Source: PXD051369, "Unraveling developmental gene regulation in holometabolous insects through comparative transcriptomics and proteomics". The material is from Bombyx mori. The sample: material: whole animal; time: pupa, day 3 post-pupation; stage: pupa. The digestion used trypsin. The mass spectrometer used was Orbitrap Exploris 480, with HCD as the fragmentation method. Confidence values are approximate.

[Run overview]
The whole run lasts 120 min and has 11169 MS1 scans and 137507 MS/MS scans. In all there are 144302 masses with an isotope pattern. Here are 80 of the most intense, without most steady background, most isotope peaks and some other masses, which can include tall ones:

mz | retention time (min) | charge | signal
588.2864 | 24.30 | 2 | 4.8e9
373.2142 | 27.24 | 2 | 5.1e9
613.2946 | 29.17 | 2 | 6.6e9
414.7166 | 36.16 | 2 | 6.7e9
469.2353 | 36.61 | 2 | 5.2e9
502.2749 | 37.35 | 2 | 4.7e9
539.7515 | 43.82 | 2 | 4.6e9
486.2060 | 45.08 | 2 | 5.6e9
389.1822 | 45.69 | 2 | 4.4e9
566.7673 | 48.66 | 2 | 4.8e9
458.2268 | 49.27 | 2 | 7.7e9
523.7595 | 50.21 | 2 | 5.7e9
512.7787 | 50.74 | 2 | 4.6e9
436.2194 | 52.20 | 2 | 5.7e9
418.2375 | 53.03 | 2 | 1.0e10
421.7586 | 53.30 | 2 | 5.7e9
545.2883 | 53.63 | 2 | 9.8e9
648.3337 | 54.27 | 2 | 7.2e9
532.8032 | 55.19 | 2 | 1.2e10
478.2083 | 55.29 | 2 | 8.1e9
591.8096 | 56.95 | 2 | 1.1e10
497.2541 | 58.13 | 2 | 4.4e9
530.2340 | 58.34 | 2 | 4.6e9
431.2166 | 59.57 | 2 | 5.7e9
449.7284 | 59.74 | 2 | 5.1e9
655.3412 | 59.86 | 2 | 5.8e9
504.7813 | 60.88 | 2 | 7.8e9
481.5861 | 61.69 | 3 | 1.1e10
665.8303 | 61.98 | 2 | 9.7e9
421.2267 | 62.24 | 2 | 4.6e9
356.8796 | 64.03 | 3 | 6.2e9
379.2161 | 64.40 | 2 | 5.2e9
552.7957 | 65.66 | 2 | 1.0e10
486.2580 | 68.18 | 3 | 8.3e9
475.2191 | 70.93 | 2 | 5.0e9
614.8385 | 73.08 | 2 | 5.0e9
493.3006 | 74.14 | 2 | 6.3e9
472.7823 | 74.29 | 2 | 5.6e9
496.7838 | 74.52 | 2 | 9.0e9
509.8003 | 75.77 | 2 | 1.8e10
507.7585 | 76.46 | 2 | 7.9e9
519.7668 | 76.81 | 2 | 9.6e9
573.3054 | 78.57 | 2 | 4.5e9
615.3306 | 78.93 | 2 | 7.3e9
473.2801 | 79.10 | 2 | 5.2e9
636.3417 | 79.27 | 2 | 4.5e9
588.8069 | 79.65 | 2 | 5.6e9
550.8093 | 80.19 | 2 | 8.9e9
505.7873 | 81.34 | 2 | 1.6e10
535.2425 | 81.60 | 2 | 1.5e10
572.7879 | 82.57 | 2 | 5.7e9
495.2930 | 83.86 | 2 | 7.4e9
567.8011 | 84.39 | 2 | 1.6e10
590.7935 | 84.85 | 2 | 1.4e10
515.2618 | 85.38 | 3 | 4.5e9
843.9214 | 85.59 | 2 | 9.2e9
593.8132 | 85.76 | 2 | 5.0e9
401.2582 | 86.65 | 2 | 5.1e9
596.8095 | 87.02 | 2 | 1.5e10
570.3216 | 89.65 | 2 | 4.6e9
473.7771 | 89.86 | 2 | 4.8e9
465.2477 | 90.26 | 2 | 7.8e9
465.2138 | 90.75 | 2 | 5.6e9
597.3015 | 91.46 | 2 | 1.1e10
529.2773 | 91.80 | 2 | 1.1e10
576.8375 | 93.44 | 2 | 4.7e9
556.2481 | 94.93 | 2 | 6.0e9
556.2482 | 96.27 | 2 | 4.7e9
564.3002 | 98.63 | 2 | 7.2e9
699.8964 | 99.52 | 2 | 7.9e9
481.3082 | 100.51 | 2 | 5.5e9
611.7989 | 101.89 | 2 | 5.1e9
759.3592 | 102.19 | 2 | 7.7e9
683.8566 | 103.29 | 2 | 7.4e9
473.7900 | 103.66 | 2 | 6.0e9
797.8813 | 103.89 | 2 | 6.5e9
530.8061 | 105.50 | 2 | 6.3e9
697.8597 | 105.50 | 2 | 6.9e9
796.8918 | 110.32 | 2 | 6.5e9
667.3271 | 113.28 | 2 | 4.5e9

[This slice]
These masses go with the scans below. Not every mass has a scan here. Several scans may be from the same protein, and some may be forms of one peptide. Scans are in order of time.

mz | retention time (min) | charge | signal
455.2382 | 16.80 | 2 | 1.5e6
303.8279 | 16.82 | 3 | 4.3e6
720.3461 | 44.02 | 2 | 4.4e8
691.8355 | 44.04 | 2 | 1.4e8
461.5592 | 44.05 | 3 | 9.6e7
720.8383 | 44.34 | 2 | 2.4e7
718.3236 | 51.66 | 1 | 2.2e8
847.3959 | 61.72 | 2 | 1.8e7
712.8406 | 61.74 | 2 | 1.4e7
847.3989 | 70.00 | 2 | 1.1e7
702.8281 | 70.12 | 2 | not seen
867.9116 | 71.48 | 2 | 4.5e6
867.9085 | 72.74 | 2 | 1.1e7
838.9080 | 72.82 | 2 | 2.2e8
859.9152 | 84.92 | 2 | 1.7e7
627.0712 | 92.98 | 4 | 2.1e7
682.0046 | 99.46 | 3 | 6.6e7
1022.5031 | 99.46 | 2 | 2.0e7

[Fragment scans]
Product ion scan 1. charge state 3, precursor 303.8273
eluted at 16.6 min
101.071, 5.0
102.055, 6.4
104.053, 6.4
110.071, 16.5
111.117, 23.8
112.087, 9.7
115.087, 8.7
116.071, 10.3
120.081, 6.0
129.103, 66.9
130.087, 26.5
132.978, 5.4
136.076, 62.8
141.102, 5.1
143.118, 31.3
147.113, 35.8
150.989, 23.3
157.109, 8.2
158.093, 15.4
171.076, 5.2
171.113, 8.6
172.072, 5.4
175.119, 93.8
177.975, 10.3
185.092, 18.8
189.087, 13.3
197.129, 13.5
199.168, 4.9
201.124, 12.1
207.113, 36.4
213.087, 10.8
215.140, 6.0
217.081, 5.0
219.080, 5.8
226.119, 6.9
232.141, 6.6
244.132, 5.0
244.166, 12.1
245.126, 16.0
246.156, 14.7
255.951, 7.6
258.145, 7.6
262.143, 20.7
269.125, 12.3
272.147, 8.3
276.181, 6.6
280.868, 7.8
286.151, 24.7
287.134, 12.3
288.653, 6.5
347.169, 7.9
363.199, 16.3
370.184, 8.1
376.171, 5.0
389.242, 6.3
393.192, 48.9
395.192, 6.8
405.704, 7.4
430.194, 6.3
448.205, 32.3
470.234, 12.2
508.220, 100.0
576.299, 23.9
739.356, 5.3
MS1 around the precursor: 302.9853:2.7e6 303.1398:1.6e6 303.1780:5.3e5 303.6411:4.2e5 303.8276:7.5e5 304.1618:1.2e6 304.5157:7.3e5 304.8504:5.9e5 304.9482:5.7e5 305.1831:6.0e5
Likeliest peptide: VAYKGEDK
Estimated confidence: 0.99
From: Heat shock 70 kDa protein cognate 4 (BmHSC70-4, Q8N0P2)
Marked peaks:
147.113 y1
262.143 y2
448.205 y4
576.299 y5
288.653 y5²⁺
739.356 y6
370.184 y6²⁺
405.704 y7²⁺
171.113 b2
129.103 y1-H2O
130.087 y1-NH3
244.132 y2-H2O
430.194 y4-H2O
143.118 a2
102.055 Imm-E
136.076 Imm-Y

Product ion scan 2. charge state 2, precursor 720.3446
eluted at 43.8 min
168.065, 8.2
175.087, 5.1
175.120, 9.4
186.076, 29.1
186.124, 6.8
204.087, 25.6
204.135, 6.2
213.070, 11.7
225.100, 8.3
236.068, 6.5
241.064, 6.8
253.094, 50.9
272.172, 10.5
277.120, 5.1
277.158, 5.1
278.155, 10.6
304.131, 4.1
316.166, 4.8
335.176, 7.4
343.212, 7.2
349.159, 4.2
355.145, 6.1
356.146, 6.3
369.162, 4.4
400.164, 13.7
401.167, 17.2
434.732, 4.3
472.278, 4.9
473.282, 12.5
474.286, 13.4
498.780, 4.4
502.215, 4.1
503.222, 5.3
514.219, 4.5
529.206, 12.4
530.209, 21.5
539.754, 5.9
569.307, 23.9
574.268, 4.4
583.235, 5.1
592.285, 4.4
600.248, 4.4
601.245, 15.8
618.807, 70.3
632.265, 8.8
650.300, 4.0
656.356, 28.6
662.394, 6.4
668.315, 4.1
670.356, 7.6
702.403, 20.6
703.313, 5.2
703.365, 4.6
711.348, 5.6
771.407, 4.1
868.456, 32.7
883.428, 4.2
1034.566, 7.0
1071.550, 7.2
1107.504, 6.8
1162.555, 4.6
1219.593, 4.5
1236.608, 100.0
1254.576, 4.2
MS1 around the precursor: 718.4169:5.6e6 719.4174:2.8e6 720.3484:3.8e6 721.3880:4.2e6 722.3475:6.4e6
Likeliest peptide: K(+57.02)FEDATVQADMK
Estimated confidence: 0.35
Other contenders: something else [0.65]
From: Heat shock 70 kDa protein cognate 4 (BmHSC70-4, Q8N0P2), if the peptide is right
Marked peaks:
278.155 y2
592.285 y5
1107.504 y10
1254.576 y11
1162.555 b10
574.268 y5-H2O
316.166 b2-NH3
711.348 p-H2O²⁺

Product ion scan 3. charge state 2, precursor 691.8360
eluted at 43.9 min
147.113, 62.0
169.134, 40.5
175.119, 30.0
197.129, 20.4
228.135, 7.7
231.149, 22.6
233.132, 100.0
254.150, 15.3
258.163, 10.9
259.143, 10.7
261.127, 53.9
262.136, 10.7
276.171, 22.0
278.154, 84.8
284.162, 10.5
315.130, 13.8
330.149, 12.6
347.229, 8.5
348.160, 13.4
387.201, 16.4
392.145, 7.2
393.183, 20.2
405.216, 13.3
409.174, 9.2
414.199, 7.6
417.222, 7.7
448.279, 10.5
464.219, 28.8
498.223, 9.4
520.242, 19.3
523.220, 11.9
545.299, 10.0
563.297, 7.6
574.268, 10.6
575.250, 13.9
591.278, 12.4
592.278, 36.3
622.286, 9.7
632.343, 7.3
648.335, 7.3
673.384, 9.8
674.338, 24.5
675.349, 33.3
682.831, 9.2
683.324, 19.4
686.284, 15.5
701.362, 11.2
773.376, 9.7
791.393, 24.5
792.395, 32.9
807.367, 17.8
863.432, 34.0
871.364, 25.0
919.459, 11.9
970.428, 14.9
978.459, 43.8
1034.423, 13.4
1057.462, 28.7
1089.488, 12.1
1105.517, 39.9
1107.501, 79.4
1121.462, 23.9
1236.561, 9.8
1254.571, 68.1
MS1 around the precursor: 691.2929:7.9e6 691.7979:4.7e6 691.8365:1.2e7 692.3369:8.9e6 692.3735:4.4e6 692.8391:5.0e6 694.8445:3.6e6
Likeliest peptide: KFEDATVQADMK
Estimated confidence: 0.99
From: Heat shock 70 kDa protein cognate 4 (BmHSC70-4, Q8N0P2)
Marked peaks:
147.113 y1
278.154 y2
393.183 y3
464.219 y4
592.278 y5
792.395 y7
863.432 y8
978.459 y9
1107.501 y10
1254.571 y11
276.171 b2
405.216 b3
520.242 b4
591.278 b5
791.393 b7
919.459 b8
1105.517 b10
1236.561 b11
261.127 y2-NH3
574.268 y5-H2O
575.250 y5-NH3
1089.488 y10-H2O
258.163 b2-H2O
259.143 b2-NH3
387.201 b3-H2O
682.831 p-H2O²⁺
683.324 p-NH3²⁺
228.135 int(VQ)
315.130 int(QAD)
392.145 int(FED)
414.199 int(VQAD)
Another precursor seems to contribute: M(+15.99)LSYGQYNM(+15.99)DK, 2+, precursor 691.29. Ions: b3 348.160, y3 409.174, y4 523.220, y5 686.284, y7 871.364, y8 1034.423, y9 1121.462

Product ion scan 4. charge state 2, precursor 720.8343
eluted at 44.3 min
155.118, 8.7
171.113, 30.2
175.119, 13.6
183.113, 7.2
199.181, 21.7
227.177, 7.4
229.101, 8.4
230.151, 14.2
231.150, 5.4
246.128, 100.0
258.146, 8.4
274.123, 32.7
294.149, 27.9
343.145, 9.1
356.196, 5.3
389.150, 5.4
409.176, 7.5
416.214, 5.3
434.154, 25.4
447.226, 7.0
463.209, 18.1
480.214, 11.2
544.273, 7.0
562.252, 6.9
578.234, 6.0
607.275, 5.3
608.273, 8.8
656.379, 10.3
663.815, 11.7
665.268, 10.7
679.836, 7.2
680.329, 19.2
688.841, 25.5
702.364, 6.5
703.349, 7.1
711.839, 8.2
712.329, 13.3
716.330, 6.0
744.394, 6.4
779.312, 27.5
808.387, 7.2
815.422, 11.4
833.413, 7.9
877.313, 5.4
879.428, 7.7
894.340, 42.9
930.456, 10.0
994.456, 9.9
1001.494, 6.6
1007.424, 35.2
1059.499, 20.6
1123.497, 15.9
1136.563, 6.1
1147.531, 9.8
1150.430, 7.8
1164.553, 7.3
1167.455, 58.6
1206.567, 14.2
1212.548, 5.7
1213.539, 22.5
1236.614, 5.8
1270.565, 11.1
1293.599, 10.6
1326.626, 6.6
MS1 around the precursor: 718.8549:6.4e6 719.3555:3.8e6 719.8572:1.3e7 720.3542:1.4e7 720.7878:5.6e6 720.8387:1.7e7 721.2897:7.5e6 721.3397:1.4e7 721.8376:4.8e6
Likeliest peptide: (+42.01)-KFEDATVQADM(+15.99)K
Estimated confidence: 0.90
From: Heat shock 70 kDa protein cognate 4 (BmHSC70-4, Q8N0P2)
Marked peaks:
294.149 y2
409.176 y3
480.214 y4
608.273 y5
808.387 y7
879.428 y8
994.456 y9
1123.497 y10
1270.565 y11
171.113 b1
447.226 b3
562.252 b4
833.413 b7
1147.531 b10
230.151 y2-CH4SO
416.214 y4-CH4SO
544.273 y5-CH4SO
744.394 y7-CH4SO
930.456 y9-CH4SO
1059.499 y10-CH4SO
1206.567 y11-CH4SO
716.330 b6-H2O
688.841 p-CH4SO²⁺
711.839 p-H2O²⁺
712.329 p-NH3²⁺

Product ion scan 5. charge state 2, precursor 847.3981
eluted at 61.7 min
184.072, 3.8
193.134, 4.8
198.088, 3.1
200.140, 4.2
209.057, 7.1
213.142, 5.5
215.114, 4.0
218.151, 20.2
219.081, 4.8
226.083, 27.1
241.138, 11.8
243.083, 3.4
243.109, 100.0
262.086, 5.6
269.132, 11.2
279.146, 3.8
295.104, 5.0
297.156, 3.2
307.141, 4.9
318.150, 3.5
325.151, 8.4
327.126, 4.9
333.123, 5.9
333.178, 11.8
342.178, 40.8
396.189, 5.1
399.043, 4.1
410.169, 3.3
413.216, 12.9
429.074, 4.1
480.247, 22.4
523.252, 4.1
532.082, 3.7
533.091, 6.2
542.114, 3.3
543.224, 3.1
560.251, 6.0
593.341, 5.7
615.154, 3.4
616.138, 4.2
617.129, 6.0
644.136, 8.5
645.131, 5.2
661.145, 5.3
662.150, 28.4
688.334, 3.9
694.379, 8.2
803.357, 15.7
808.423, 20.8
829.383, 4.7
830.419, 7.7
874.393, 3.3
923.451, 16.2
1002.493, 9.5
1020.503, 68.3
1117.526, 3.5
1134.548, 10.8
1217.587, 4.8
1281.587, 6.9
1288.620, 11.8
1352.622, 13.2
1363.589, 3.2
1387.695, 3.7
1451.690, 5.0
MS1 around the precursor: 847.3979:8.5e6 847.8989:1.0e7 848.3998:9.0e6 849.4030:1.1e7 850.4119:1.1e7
Likeliest peptide: NQVAM(+15.99)NPN(+0.98)NTIFDAK
Estimated confidence: 0.95
From: Heat shock 70 kDa protein cognate 4 (BmHSC70-4, Q8N0P2)
Marked peaks:
218.151 y2
333.178 y3
480.247 y4
694.379 y6
808.423 y7
923.451 y8
1020.503 y9
1134.548 y10
1281.587 y11
1352.622 y12
1451.690 y13
243.109 b2
342.178 b3
413.216 b4
560.251 b5
200.140 y2-H2O
1002.493 y9-H2O
1117.526 y10-NH3
1217.587 y11-CH4SO
1288.620 y12-CH4SO
1387.695 y13-CH4SO
226.083 b2-NH3
325.151 b3-NH3
396.189 b4-NH3
543.224 b5-NH3
215.114 a2
219.081 int(AM(+15.99))
262.086 int(M(+15.99)N)
318.150 int(VAM(+15.99))
333.123 int(AM(+15.99)N)
688.334 int(PN(+0.98)NTIF)

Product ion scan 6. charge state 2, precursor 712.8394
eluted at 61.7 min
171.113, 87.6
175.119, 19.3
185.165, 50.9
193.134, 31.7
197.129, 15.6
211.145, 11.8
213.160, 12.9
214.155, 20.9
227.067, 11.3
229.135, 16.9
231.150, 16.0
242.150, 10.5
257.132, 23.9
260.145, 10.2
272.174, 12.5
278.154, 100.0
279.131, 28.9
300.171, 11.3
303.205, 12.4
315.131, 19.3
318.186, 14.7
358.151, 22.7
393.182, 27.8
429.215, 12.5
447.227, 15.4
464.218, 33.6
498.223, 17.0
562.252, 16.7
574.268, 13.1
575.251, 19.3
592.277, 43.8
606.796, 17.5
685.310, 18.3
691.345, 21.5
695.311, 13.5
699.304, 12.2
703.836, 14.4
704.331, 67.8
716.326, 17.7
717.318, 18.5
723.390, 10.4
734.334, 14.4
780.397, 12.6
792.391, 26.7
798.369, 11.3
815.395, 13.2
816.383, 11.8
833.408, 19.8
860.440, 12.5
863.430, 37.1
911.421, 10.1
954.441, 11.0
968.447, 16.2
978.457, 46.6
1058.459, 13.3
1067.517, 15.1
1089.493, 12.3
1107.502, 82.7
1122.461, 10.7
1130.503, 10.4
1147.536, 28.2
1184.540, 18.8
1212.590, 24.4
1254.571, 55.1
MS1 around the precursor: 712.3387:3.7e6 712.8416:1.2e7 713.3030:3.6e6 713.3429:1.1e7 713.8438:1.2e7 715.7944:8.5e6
Relative to scan 4, this peptide measures about 15.99 Da lighter. Recurring here: that scan's b1, b3, b4, b7 and b10. Moved by the same mass: that scan's y2 to 278.154, y3 to 393.182, y4 to 464.218, y5 to 592.277, y7 to 792.391.
Likeliest peptide: (+42.01)-KFEDATVQADMK
Estimated confidence: 0.90
From: Heat shock 70 kDa protein cognate 4 (BmHSC70-4, Q8N0P2)
Marked peaks:
278.154 y2
393.182 y3
464.218 y4
592.277 y5
691.345 y6
792.391 y7
863.430 y8
978.457 y9
1107.502 y10
1254.571 y11
171.113 b1
318.186 b2
447.227 b3
562.252 b4
734.334 b6
833.408 b7
1147.536 b10
574.268 b10²⁺
260.145 y2-H2O
575.251 y5-NH3
1089.493 y10-H2O
300.171 b2-H2O
429.215 b3-H2O
716.326 b6-H2O
815.395 b7-H2O
816.383 b7-NH3
1130.503 b10-NH3
703.836 p-H2O²⁺
704.331 p-NH3²⁺
315.131 int(QAD)

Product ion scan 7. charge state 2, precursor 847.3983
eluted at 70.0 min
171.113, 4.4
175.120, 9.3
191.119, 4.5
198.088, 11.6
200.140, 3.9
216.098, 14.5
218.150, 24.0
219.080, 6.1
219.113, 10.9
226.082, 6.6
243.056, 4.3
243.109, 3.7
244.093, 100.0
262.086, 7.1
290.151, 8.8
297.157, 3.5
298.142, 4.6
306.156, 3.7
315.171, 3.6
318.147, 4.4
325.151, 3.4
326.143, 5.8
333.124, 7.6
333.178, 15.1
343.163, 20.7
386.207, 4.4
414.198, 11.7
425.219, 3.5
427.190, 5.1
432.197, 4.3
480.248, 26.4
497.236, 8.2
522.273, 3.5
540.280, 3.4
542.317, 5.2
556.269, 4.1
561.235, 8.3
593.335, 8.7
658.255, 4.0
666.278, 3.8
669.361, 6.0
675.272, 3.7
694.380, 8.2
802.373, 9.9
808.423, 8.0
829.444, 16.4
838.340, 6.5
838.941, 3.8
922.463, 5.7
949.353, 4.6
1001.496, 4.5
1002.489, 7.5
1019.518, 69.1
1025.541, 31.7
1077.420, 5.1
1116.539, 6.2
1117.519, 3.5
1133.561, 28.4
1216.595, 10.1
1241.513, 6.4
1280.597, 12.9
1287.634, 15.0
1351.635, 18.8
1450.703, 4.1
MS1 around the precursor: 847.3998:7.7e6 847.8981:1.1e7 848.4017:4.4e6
Same precursor as scan 5, but 8 min later. A modification may sit on another residue here, which would move the fragments between the two sites. Recurring here: scan 5's y2, y3, y4, y6 and y7.
Likeliest peptide: N(+0.98)QVAM(+15.99)NPNNTIFDAK
Estimated confidence: 0.90
Other contenders: NQ(+0.98)VAM(+15.99)NPNNTIFDAK [0.10]
Localization is not certain.
From: Heat shock 70 kDa protein cognate 4 (BmHSC70-4, Q8N0P2)
Marked peaks for the leading candidate:
218.150 y2
333.178 y3
480.248 y4
593.335 y5
694.380 y6
808.423 y7
922.463 y8
1019.518 y9
1133.561 y10
1280.597 y11
1351.635 y12
1450.703 y13
244.093 b2
343.163 b3
414.198 b4
561.235 b5
675.272 b6
200.140 y2-H2O
1002.489 y9-NH3
1116.539 y10-NH3
1216.595 y11-CH4SO
1287.634 y12-CH4SO
226.082 b2-H2O
325.151 b3-H2O
497.236 b5-CH4SO
658.255 b6-NH3
216.098 a2
315.171 a3
386.207 a4
171.113 int(VA)
219.080 int(AM(+15.99))
262.086 int(M(+15.99)N)
318.147 int(VAM(+15.99))
333.124 int(AM(+15.99)N)
540.280 int(PNNTI)

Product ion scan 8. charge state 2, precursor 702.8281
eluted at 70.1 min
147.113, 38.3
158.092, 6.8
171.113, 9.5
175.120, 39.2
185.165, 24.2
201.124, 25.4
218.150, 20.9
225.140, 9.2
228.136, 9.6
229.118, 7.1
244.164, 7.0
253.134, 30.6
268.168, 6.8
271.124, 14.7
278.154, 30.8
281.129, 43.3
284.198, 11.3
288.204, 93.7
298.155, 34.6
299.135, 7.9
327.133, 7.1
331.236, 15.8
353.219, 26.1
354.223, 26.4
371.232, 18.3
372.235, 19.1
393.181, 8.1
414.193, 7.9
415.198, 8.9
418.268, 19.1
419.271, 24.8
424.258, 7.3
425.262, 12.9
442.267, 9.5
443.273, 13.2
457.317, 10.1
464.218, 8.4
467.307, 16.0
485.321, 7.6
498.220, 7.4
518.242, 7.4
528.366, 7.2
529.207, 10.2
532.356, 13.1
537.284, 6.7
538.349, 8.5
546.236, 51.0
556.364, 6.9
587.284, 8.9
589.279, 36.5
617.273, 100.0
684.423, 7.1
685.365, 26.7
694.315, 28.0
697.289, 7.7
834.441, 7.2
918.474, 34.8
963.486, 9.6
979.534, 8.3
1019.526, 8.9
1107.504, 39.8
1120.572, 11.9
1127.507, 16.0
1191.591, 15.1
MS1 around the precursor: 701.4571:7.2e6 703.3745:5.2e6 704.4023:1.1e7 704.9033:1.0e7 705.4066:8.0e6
Likeliest peptide: not identified

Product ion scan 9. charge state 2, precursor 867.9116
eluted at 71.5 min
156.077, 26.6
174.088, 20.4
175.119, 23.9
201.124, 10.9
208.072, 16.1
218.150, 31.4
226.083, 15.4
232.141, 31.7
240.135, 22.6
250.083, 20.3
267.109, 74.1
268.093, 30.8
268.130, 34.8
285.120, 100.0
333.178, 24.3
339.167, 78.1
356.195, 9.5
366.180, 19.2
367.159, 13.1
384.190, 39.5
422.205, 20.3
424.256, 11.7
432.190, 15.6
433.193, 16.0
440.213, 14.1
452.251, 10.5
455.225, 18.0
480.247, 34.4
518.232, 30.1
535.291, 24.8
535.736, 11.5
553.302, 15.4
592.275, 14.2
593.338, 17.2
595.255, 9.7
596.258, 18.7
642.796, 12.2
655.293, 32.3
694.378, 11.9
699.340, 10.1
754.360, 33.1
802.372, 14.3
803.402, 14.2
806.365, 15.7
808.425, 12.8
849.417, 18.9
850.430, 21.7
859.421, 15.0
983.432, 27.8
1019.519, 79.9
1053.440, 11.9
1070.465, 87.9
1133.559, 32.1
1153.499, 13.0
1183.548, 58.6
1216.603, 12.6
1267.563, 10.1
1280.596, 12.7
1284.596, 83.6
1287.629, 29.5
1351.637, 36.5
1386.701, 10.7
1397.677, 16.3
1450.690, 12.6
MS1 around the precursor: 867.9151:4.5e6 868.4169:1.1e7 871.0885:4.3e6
Against scan 7, the neutral mass is about 41.03 Da heavier. Shared peaks include that scan's y4, y6, y7, y9, y10, y11, y12 and y13. Moved by the same mass: scan 7's b2 to 285.120, b3 to 384.190, b4 to 455.225.
Likeliest peptide: (+42.01)-NQVAM(+15.99)NPNNTIFDAK
Estimated confidence: 0.65
Other contenders: something else [0.35]
From: Heat shock 70 kDa protein cognate 4 (BmHSC70-4, Q8N0P2), if the peptide is right
Marked peaks:
218.150 y2
333.178 y3
480.247 y4
694.378 y6
808.425 y7
1019.519 y9
1133.559 y10
1280.596 y11
1351.637 y12
1450.690 y13
285.120 b2
384.190 b3
455.225 b4
201.124 y2-NH3
1216.603 y11-CH4SO
1287.629 y12-CH4SO
1386.701 y13-CH4SO
267.109 b2-H2O
268.093 b2-NH3
366.180 b3-H2O
367.159 b3-NH3
356.195 a3
432.190 int(VAM(+15.99)N)

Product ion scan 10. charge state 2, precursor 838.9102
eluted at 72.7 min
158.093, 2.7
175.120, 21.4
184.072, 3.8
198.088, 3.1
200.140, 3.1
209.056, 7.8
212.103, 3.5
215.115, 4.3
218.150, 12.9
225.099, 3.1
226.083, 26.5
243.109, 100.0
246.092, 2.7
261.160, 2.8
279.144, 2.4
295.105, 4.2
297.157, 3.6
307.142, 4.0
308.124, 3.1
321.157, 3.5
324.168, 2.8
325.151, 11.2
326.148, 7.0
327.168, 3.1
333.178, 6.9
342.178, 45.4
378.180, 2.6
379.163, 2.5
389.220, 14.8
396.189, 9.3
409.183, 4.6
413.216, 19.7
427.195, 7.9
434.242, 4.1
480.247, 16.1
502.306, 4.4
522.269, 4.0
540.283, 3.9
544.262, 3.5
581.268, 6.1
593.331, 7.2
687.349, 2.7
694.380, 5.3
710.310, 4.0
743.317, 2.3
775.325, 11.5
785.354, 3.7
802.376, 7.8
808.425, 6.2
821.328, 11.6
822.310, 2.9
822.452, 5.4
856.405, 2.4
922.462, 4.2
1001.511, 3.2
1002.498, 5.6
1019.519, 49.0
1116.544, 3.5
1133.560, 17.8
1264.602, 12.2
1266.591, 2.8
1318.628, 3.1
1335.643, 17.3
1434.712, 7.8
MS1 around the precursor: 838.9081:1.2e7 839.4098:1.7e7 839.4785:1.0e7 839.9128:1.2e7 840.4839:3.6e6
Against scan 5, the neutral mass is about 16.98 Da lighter. Shared peaks include that scan's b2, b3, b4, y2, y3, y4, y6 and y7. Moved by the same mass: that scan's y11 to 1264.602, y12 to 1335.643, y13 to 1434.712.
Likeliest peptide: NQVAMNPNNTIFDAK
Estimated confidence: 0.99
From: Heat shock 70 kDa protein cognate 4 (BmHSC70-4, Q8N0P2)
Marked peaks:
218.150 y2
333.178 y3
480.247 y4
593.331 y5
694.380 y6
808.425 y7
922.462 y8
1019.519 y9
1133.560 y10
1264.602 y11
1335.643 y12
1434.712 y13
243.109 b2
342.178 b3
413.216 b4
544.262 b5
200.140 y2-H2O
1001.511 y9-H2O
1002.498 y9-NH3
1116.544 y10-NH3
225.099 b2-H2O
226.083 b2-NH3
324.168 b3-H2O
325.151 b3-NH3
396.189 b4-NH3
215.115 a2
212.103 int(NP)
246.092 int(MN)
261.160 int(IF)
326.148 int(NPN)
427.195 int(PNNT)
540.283 int(PNNTI)
687.349 int(PNNTIF)

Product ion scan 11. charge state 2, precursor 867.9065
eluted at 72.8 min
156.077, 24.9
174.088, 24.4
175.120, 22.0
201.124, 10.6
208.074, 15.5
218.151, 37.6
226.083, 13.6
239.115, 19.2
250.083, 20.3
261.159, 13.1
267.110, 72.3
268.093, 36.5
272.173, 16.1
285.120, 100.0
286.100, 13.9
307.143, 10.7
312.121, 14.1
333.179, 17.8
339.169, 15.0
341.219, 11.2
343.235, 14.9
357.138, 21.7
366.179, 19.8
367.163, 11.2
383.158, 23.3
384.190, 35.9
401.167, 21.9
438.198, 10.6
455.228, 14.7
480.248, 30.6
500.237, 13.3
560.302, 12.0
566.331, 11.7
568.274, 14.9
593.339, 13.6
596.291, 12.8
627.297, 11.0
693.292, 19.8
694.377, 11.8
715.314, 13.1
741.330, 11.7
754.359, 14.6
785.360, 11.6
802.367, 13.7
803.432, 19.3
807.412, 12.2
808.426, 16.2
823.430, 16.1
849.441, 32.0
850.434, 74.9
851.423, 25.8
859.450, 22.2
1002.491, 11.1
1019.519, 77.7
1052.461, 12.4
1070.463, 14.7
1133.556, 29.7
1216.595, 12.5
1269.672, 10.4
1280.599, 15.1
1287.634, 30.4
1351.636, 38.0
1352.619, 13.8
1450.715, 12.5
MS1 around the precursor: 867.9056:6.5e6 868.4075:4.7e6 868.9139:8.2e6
Likeliest peptide: (+42.01)-NQVAM(+15.99)NPNNTIFDAK
Estimated confidence: 0.45
Other contenders: something else [0.55]
From: Heat shock 70 kDa protein cognate 4 (BmHSC70-4, Q8N0P2), if the peptide is right
Marked peaks:
218.151 y2
333.179 y3
480.248 y4
694.377 y6
808.426 y7
1019.519 y9
1133.556 y10
1280.599 y11
1351.636 y12
1450.715 y13
285.120 b2
384.190 b3
455.228 b4
201.124 y2-NH3
1002.491 y9-NH3
1216.595 y11-CH4SO
1287.634 y12-CH4SO
267.110 b2-H2O
268.093 b2-NH3
366.179 b3-H2O
367.163 b3-NH3
438.198 b4-NH3
261.159 int(IF)

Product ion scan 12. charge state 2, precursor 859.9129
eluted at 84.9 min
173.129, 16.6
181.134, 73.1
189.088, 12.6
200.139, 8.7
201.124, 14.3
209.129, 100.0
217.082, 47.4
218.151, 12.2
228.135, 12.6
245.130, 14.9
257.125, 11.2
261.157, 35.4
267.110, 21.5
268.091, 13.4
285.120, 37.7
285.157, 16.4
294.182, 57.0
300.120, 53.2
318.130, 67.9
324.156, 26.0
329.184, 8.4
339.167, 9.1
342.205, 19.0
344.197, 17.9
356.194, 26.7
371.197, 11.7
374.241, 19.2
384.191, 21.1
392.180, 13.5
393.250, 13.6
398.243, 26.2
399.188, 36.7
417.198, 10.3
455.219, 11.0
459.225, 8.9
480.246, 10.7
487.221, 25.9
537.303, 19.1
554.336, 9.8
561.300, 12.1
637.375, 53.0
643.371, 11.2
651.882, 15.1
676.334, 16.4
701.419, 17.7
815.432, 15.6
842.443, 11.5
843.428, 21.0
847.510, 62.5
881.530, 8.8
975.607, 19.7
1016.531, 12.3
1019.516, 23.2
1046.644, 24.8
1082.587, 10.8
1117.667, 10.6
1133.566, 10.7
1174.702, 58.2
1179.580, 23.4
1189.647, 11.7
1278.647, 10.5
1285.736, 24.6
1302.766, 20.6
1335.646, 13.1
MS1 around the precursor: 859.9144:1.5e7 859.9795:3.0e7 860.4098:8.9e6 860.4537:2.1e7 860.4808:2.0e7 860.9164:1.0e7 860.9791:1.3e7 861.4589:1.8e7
Compared with scan 10, the neutral mass is about 42.01 Da heavier. Recurring here: that scan's y2, y4, y9, y10 and y12. Moved by the same mass: that scan's b2 to 285.120, b3 to 384.191, b4 to 455.219.
Likeliest peptide: (+42.01)-NQVAMNPNNTIFDAK
Estimated confidence: 0.85
Other contenders: something else [0.15]
From: Heat shock 70 kDa protein cognate 4 (BmHSC70-4, Q8N0P2)
Marked peaks:
218.151 y2
480.246 y4
1019.516 y9
1133.566 y10
1335.646 y12
285.120 b2
384.191 b3
455.219 b4
200.139 y2-H2O
201.124 y2-NH3
267.110 b2-H2O
268.091 b2-NH3
257.125 a2
356.194 a3

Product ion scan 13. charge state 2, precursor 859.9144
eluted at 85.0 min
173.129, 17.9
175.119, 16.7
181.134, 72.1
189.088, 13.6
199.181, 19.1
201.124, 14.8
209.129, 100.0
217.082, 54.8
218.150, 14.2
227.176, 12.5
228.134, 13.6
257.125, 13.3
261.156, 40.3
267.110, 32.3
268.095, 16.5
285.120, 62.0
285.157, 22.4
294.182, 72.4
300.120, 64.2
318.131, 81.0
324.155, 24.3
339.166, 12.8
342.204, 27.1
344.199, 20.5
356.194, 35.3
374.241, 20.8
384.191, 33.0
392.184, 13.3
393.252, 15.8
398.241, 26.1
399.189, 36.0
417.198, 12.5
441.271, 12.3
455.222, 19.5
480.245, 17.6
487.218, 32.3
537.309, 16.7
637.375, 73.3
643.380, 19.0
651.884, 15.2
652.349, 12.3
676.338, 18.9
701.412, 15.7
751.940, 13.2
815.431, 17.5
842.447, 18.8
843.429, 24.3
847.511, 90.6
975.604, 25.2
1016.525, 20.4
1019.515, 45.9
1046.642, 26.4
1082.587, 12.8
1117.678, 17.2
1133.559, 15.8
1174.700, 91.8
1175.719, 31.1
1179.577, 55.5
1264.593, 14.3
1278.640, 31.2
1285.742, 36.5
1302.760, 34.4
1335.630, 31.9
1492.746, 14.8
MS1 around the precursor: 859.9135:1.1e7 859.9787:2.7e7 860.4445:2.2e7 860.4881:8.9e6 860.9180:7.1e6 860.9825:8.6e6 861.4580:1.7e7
The same precursor as scan 12 and at about the same time. Shared peaks include that scan's b2, b3, b4, y2, y4, y9, y10 and y12.
Likeliest peptide: (+42.01)-NQVAMNPNNTIFDAK
Estimated confidence: 0.80
Other contenders: something else [0.20]
From: Heat shock 70 kDa protein cognate 4 (BmHSC70-4, Q8N0P2), if the peptide is right
Marked peaks:
218.150 y2
480.245 y4
1019.515 y9
1133.559 y10
1264.593 y11
1335.630 y12
285.120 b2
384.191 b3
455.222 b4
201.124 y2-NH3
267.110 b2-H2O
268.095 b2-NH3
257.125 a2
356.194 a3

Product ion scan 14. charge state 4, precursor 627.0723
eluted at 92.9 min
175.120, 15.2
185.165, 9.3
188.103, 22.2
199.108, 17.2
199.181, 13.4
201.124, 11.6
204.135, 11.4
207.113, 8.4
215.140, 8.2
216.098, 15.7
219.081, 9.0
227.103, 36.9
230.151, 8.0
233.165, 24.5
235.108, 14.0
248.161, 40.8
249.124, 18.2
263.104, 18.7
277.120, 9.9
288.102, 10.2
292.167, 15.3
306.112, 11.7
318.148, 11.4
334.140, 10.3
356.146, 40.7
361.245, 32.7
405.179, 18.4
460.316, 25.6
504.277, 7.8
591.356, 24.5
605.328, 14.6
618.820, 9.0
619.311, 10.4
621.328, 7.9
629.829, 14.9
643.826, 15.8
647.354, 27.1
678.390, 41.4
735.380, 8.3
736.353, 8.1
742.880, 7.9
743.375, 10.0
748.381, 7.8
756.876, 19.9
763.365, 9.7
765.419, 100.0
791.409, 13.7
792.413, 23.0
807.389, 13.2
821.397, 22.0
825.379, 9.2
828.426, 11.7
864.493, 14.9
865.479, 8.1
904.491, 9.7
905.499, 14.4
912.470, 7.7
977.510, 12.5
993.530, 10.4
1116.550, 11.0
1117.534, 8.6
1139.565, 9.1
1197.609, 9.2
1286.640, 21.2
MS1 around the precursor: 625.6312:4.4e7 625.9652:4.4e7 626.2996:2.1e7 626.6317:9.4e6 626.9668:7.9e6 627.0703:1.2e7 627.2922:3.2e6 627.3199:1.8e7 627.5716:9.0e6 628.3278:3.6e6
Likeliest peptide: VAYKGEDKTFFPEEVSSMVLTK
Estimated confidence: 0.99
From: Heat shock 70 kDa protein cognate 4 (BmHSC70-4, Q8N0P2)
Marked peaks:
248.161 y2
361.245 y3
460.316 y4
591.356 y5
678.390 y6
765.419 y7
864.493 y8
993.530 y9
763.365 b7
1139.565 b10
1286.640 b11
643.826 b11²⁺
756.876 b13²⁺
821.397 b14²⁺
230.151 y2-H2O
288.102 int(SSM-H2O)
306.112 int(SSM)
318.148 int(SMV)
356.146 int(PEE)
405.179 int(VSSM)

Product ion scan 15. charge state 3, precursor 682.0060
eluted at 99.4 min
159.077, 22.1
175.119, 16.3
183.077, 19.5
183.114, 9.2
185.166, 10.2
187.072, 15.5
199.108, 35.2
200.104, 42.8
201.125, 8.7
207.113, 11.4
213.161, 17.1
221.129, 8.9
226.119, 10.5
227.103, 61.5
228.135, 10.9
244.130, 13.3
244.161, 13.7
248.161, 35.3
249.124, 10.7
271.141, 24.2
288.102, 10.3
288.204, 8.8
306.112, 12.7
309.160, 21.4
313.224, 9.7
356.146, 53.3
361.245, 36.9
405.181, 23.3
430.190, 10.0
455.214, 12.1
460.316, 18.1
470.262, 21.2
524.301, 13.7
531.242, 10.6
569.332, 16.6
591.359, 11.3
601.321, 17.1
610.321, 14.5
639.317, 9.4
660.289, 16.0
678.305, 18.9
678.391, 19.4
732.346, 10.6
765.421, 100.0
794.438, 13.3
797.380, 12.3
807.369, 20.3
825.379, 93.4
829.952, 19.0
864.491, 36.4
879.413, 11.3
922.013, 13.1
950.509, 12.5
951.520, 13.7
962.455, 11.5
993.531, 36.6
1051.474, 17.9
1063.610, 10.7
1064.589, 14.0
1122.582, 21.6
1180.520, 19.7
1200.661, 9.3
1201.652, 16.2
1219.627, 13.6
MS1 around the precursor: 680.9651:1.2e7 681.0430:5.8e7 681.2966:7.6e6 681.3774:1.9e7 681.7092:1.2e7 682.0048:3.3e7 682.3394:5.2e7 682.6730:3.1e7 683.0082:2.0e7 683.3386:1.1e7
Against scan 14, the neutral mass is about 461.26 Da lighter. The peaks in common include scan 14's y2, y3, y4, y5, y6, y7, y8 and y9. Moved by the same mass: that scan's b10 to 678.305 (b6 here), b11 to 825.379 (b7 here).
Likeliest peptide: GEDKTFFPEEVSSMVLTK
Estimated confidence: 0.99
From: Heat shock 70 kDa protein cognate 4 (BmHSC70-4, Q8N0P2)
Marked peaks:
248.161 y2
361.245 y3
460.316 y4
591.359 y5
678.391 y6
765.421 y7
864.491 y8
993.531 y9
1122.582 y10
1219.627 y11
610.321 y11²⁺
187.072 b2
430.190 b4
531.242 b5
678.305 b6
825.379 b7
1051.474 b9
1180.520 b10
601.321 y11-H2O²⁺
807.369 b7-H2O
159.077 a2
797.380 a7
185.166 int(VL-CO)
199.108 int(PE-CO)
213.161 int(VL)
221.129 int(TF-CO)
227.103 int(PE)
244.130 int(DK)
249.124 int(TF)
288.102 int(SSM-H2O)
306.112 int(SSM)
356.146 int(PEE)
405.181 int(VSSM)
455.214 int(PEEV)

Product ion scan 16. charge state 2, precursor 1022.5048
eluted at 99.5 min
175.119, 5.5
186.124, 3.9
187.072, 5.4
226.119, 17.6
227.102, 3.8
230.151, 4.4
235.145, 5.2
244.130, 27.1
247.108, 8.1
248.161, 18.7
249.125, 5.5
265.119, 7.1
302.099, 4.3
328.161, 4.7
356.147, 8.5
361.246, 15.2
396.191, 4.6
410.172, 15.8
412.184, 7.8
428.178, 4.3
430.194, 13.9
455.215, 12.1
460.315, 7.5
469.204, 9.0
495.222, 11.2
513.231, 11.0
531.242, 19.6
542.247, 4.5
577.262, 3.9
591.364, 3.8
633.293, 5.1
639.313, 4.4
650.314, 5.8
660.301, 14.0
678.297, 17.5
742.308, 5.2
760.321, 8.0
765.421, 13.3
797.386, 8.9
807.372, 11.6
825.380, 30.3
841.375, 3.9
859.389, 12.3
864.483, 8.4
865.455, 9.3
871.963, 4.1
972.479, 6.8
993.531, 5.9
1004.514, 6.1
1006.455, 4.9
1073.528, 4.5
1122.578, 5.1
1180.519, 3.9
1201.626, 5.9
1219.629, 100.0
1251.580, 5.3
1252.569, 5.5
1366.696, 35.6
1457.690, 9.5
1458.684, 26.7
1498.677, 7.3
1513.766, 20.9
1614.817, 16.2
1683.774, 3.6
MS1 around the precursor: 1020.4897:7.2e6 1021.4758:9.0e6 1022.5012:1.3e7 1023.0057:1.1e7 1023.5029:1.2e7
The same neutral mass as scan 15, in a different charge state and at about the same time. The peaks in common include scan 15's y2, y3, y4, y7, y8, y9, y10 and y11.
Likeliest peptide: GEDKTFFPEEVSSMVLTK
Estimated confidence: 0.99
From: Heat shock 70 kDa protein cognate 4 (BmHSC70-4, Q8N0P2)
Marked peaks:
248.161 y2
361.246 y3
460.315 y4
765.421 y7
864.483 y8
993.531 y9
1122.578 y10
1219.629 y11
1366.696 y12
1513.766 y13
1614.817 y14
871.963 y15²⁺
187.072 b2
302.099 b3
430.194 b4
531.242 b5
825.380 b7
1180.519 b10
1683.774 b15
230.151 y2-H2O
1201.626 y11-H2O
412.184 b4-H2O
513.231 b5-H2O
660.301 b6-H2O
807.372 b7-H2O
797.386 a7
227.102 int(PE)
244.130 int(DK)
249.125 int(TF)
356.147 int(PEE)
396.191 int(TFF)
455.215 int(PEEV)
542.247 int(PEEVS)

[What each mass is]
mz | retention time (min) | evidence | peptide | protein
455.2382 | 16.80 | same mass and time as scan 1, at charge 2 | VAYKGEDK | BmHSC70-4
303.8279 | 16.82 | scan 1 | VAYKGEDK | BmHSC70-4
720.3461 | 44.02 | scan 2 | K(+57.02)FEDATVQADMK (only a guess) | BmHSC70-4, if the peptide is right
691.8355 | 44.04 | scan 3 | KFEDATVQADMK | BmHSC70-4
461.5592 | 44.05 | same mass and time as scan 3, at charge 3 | KFEDATVQADMK | BmHSC70-4
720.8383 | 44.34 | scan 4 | (+42.01)-KFEDATVQADM(+15.99)K | BmHSC70-4
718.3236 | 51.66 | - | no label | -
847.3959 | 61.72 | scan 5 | NQVAM(+15.99)NPN(+0.98)NTIFDAK | BmHSC70-4
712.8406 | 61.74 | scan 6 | (+42.01)-KFEDATVQADMK | BmHSC70-4
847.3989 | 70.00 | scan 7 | N(+0.98)QVAM(+15.99)NPNNTIFDAK (site uncertain) | BmHSC70-4
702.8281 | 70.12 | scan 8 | no label | -
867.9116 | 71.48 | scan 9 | (+42.01)-NQVAM(+15.99)NPNNTIFDAK (uncertain) | BmHSC70-4, if the peptide is right
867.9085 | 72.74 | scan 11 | (+42.01)-NQVAM(+15.99)NPNNTIFDAK (only a guess) | BmHSC70-4, if the peptide is right
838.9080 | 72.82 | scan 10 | NQVAMNPNNTIFDAK | BmHSC70-4
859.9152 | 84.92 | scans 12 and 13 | (+42.01)-NQVAMNPNNTIFDAK | BmHSC70-4
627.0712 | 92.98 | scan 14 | VAYKGEDKTFFPEEVSSMVLTK | BmHSC70-4
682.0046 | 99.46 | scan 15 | GEDKTFFPEEVSSMVLTK | BmHSC70-4
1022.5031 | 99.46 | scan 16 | GEDKTFFPEEVSSMVLTK | BmHSC70-4

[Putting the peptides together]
- Scans 1, 3, 4, 5, 6, 7, 10, 12, 14, 15 and 16: 5 peptides of Heat shock 70 kDa protein cognate 4 (BmHSC70-4, Q8N0P2). These scans cover residues 57-71, 77-88 and 105-126 of its 649 residues. Scans 2, 9, 11 and 13 may belong here too.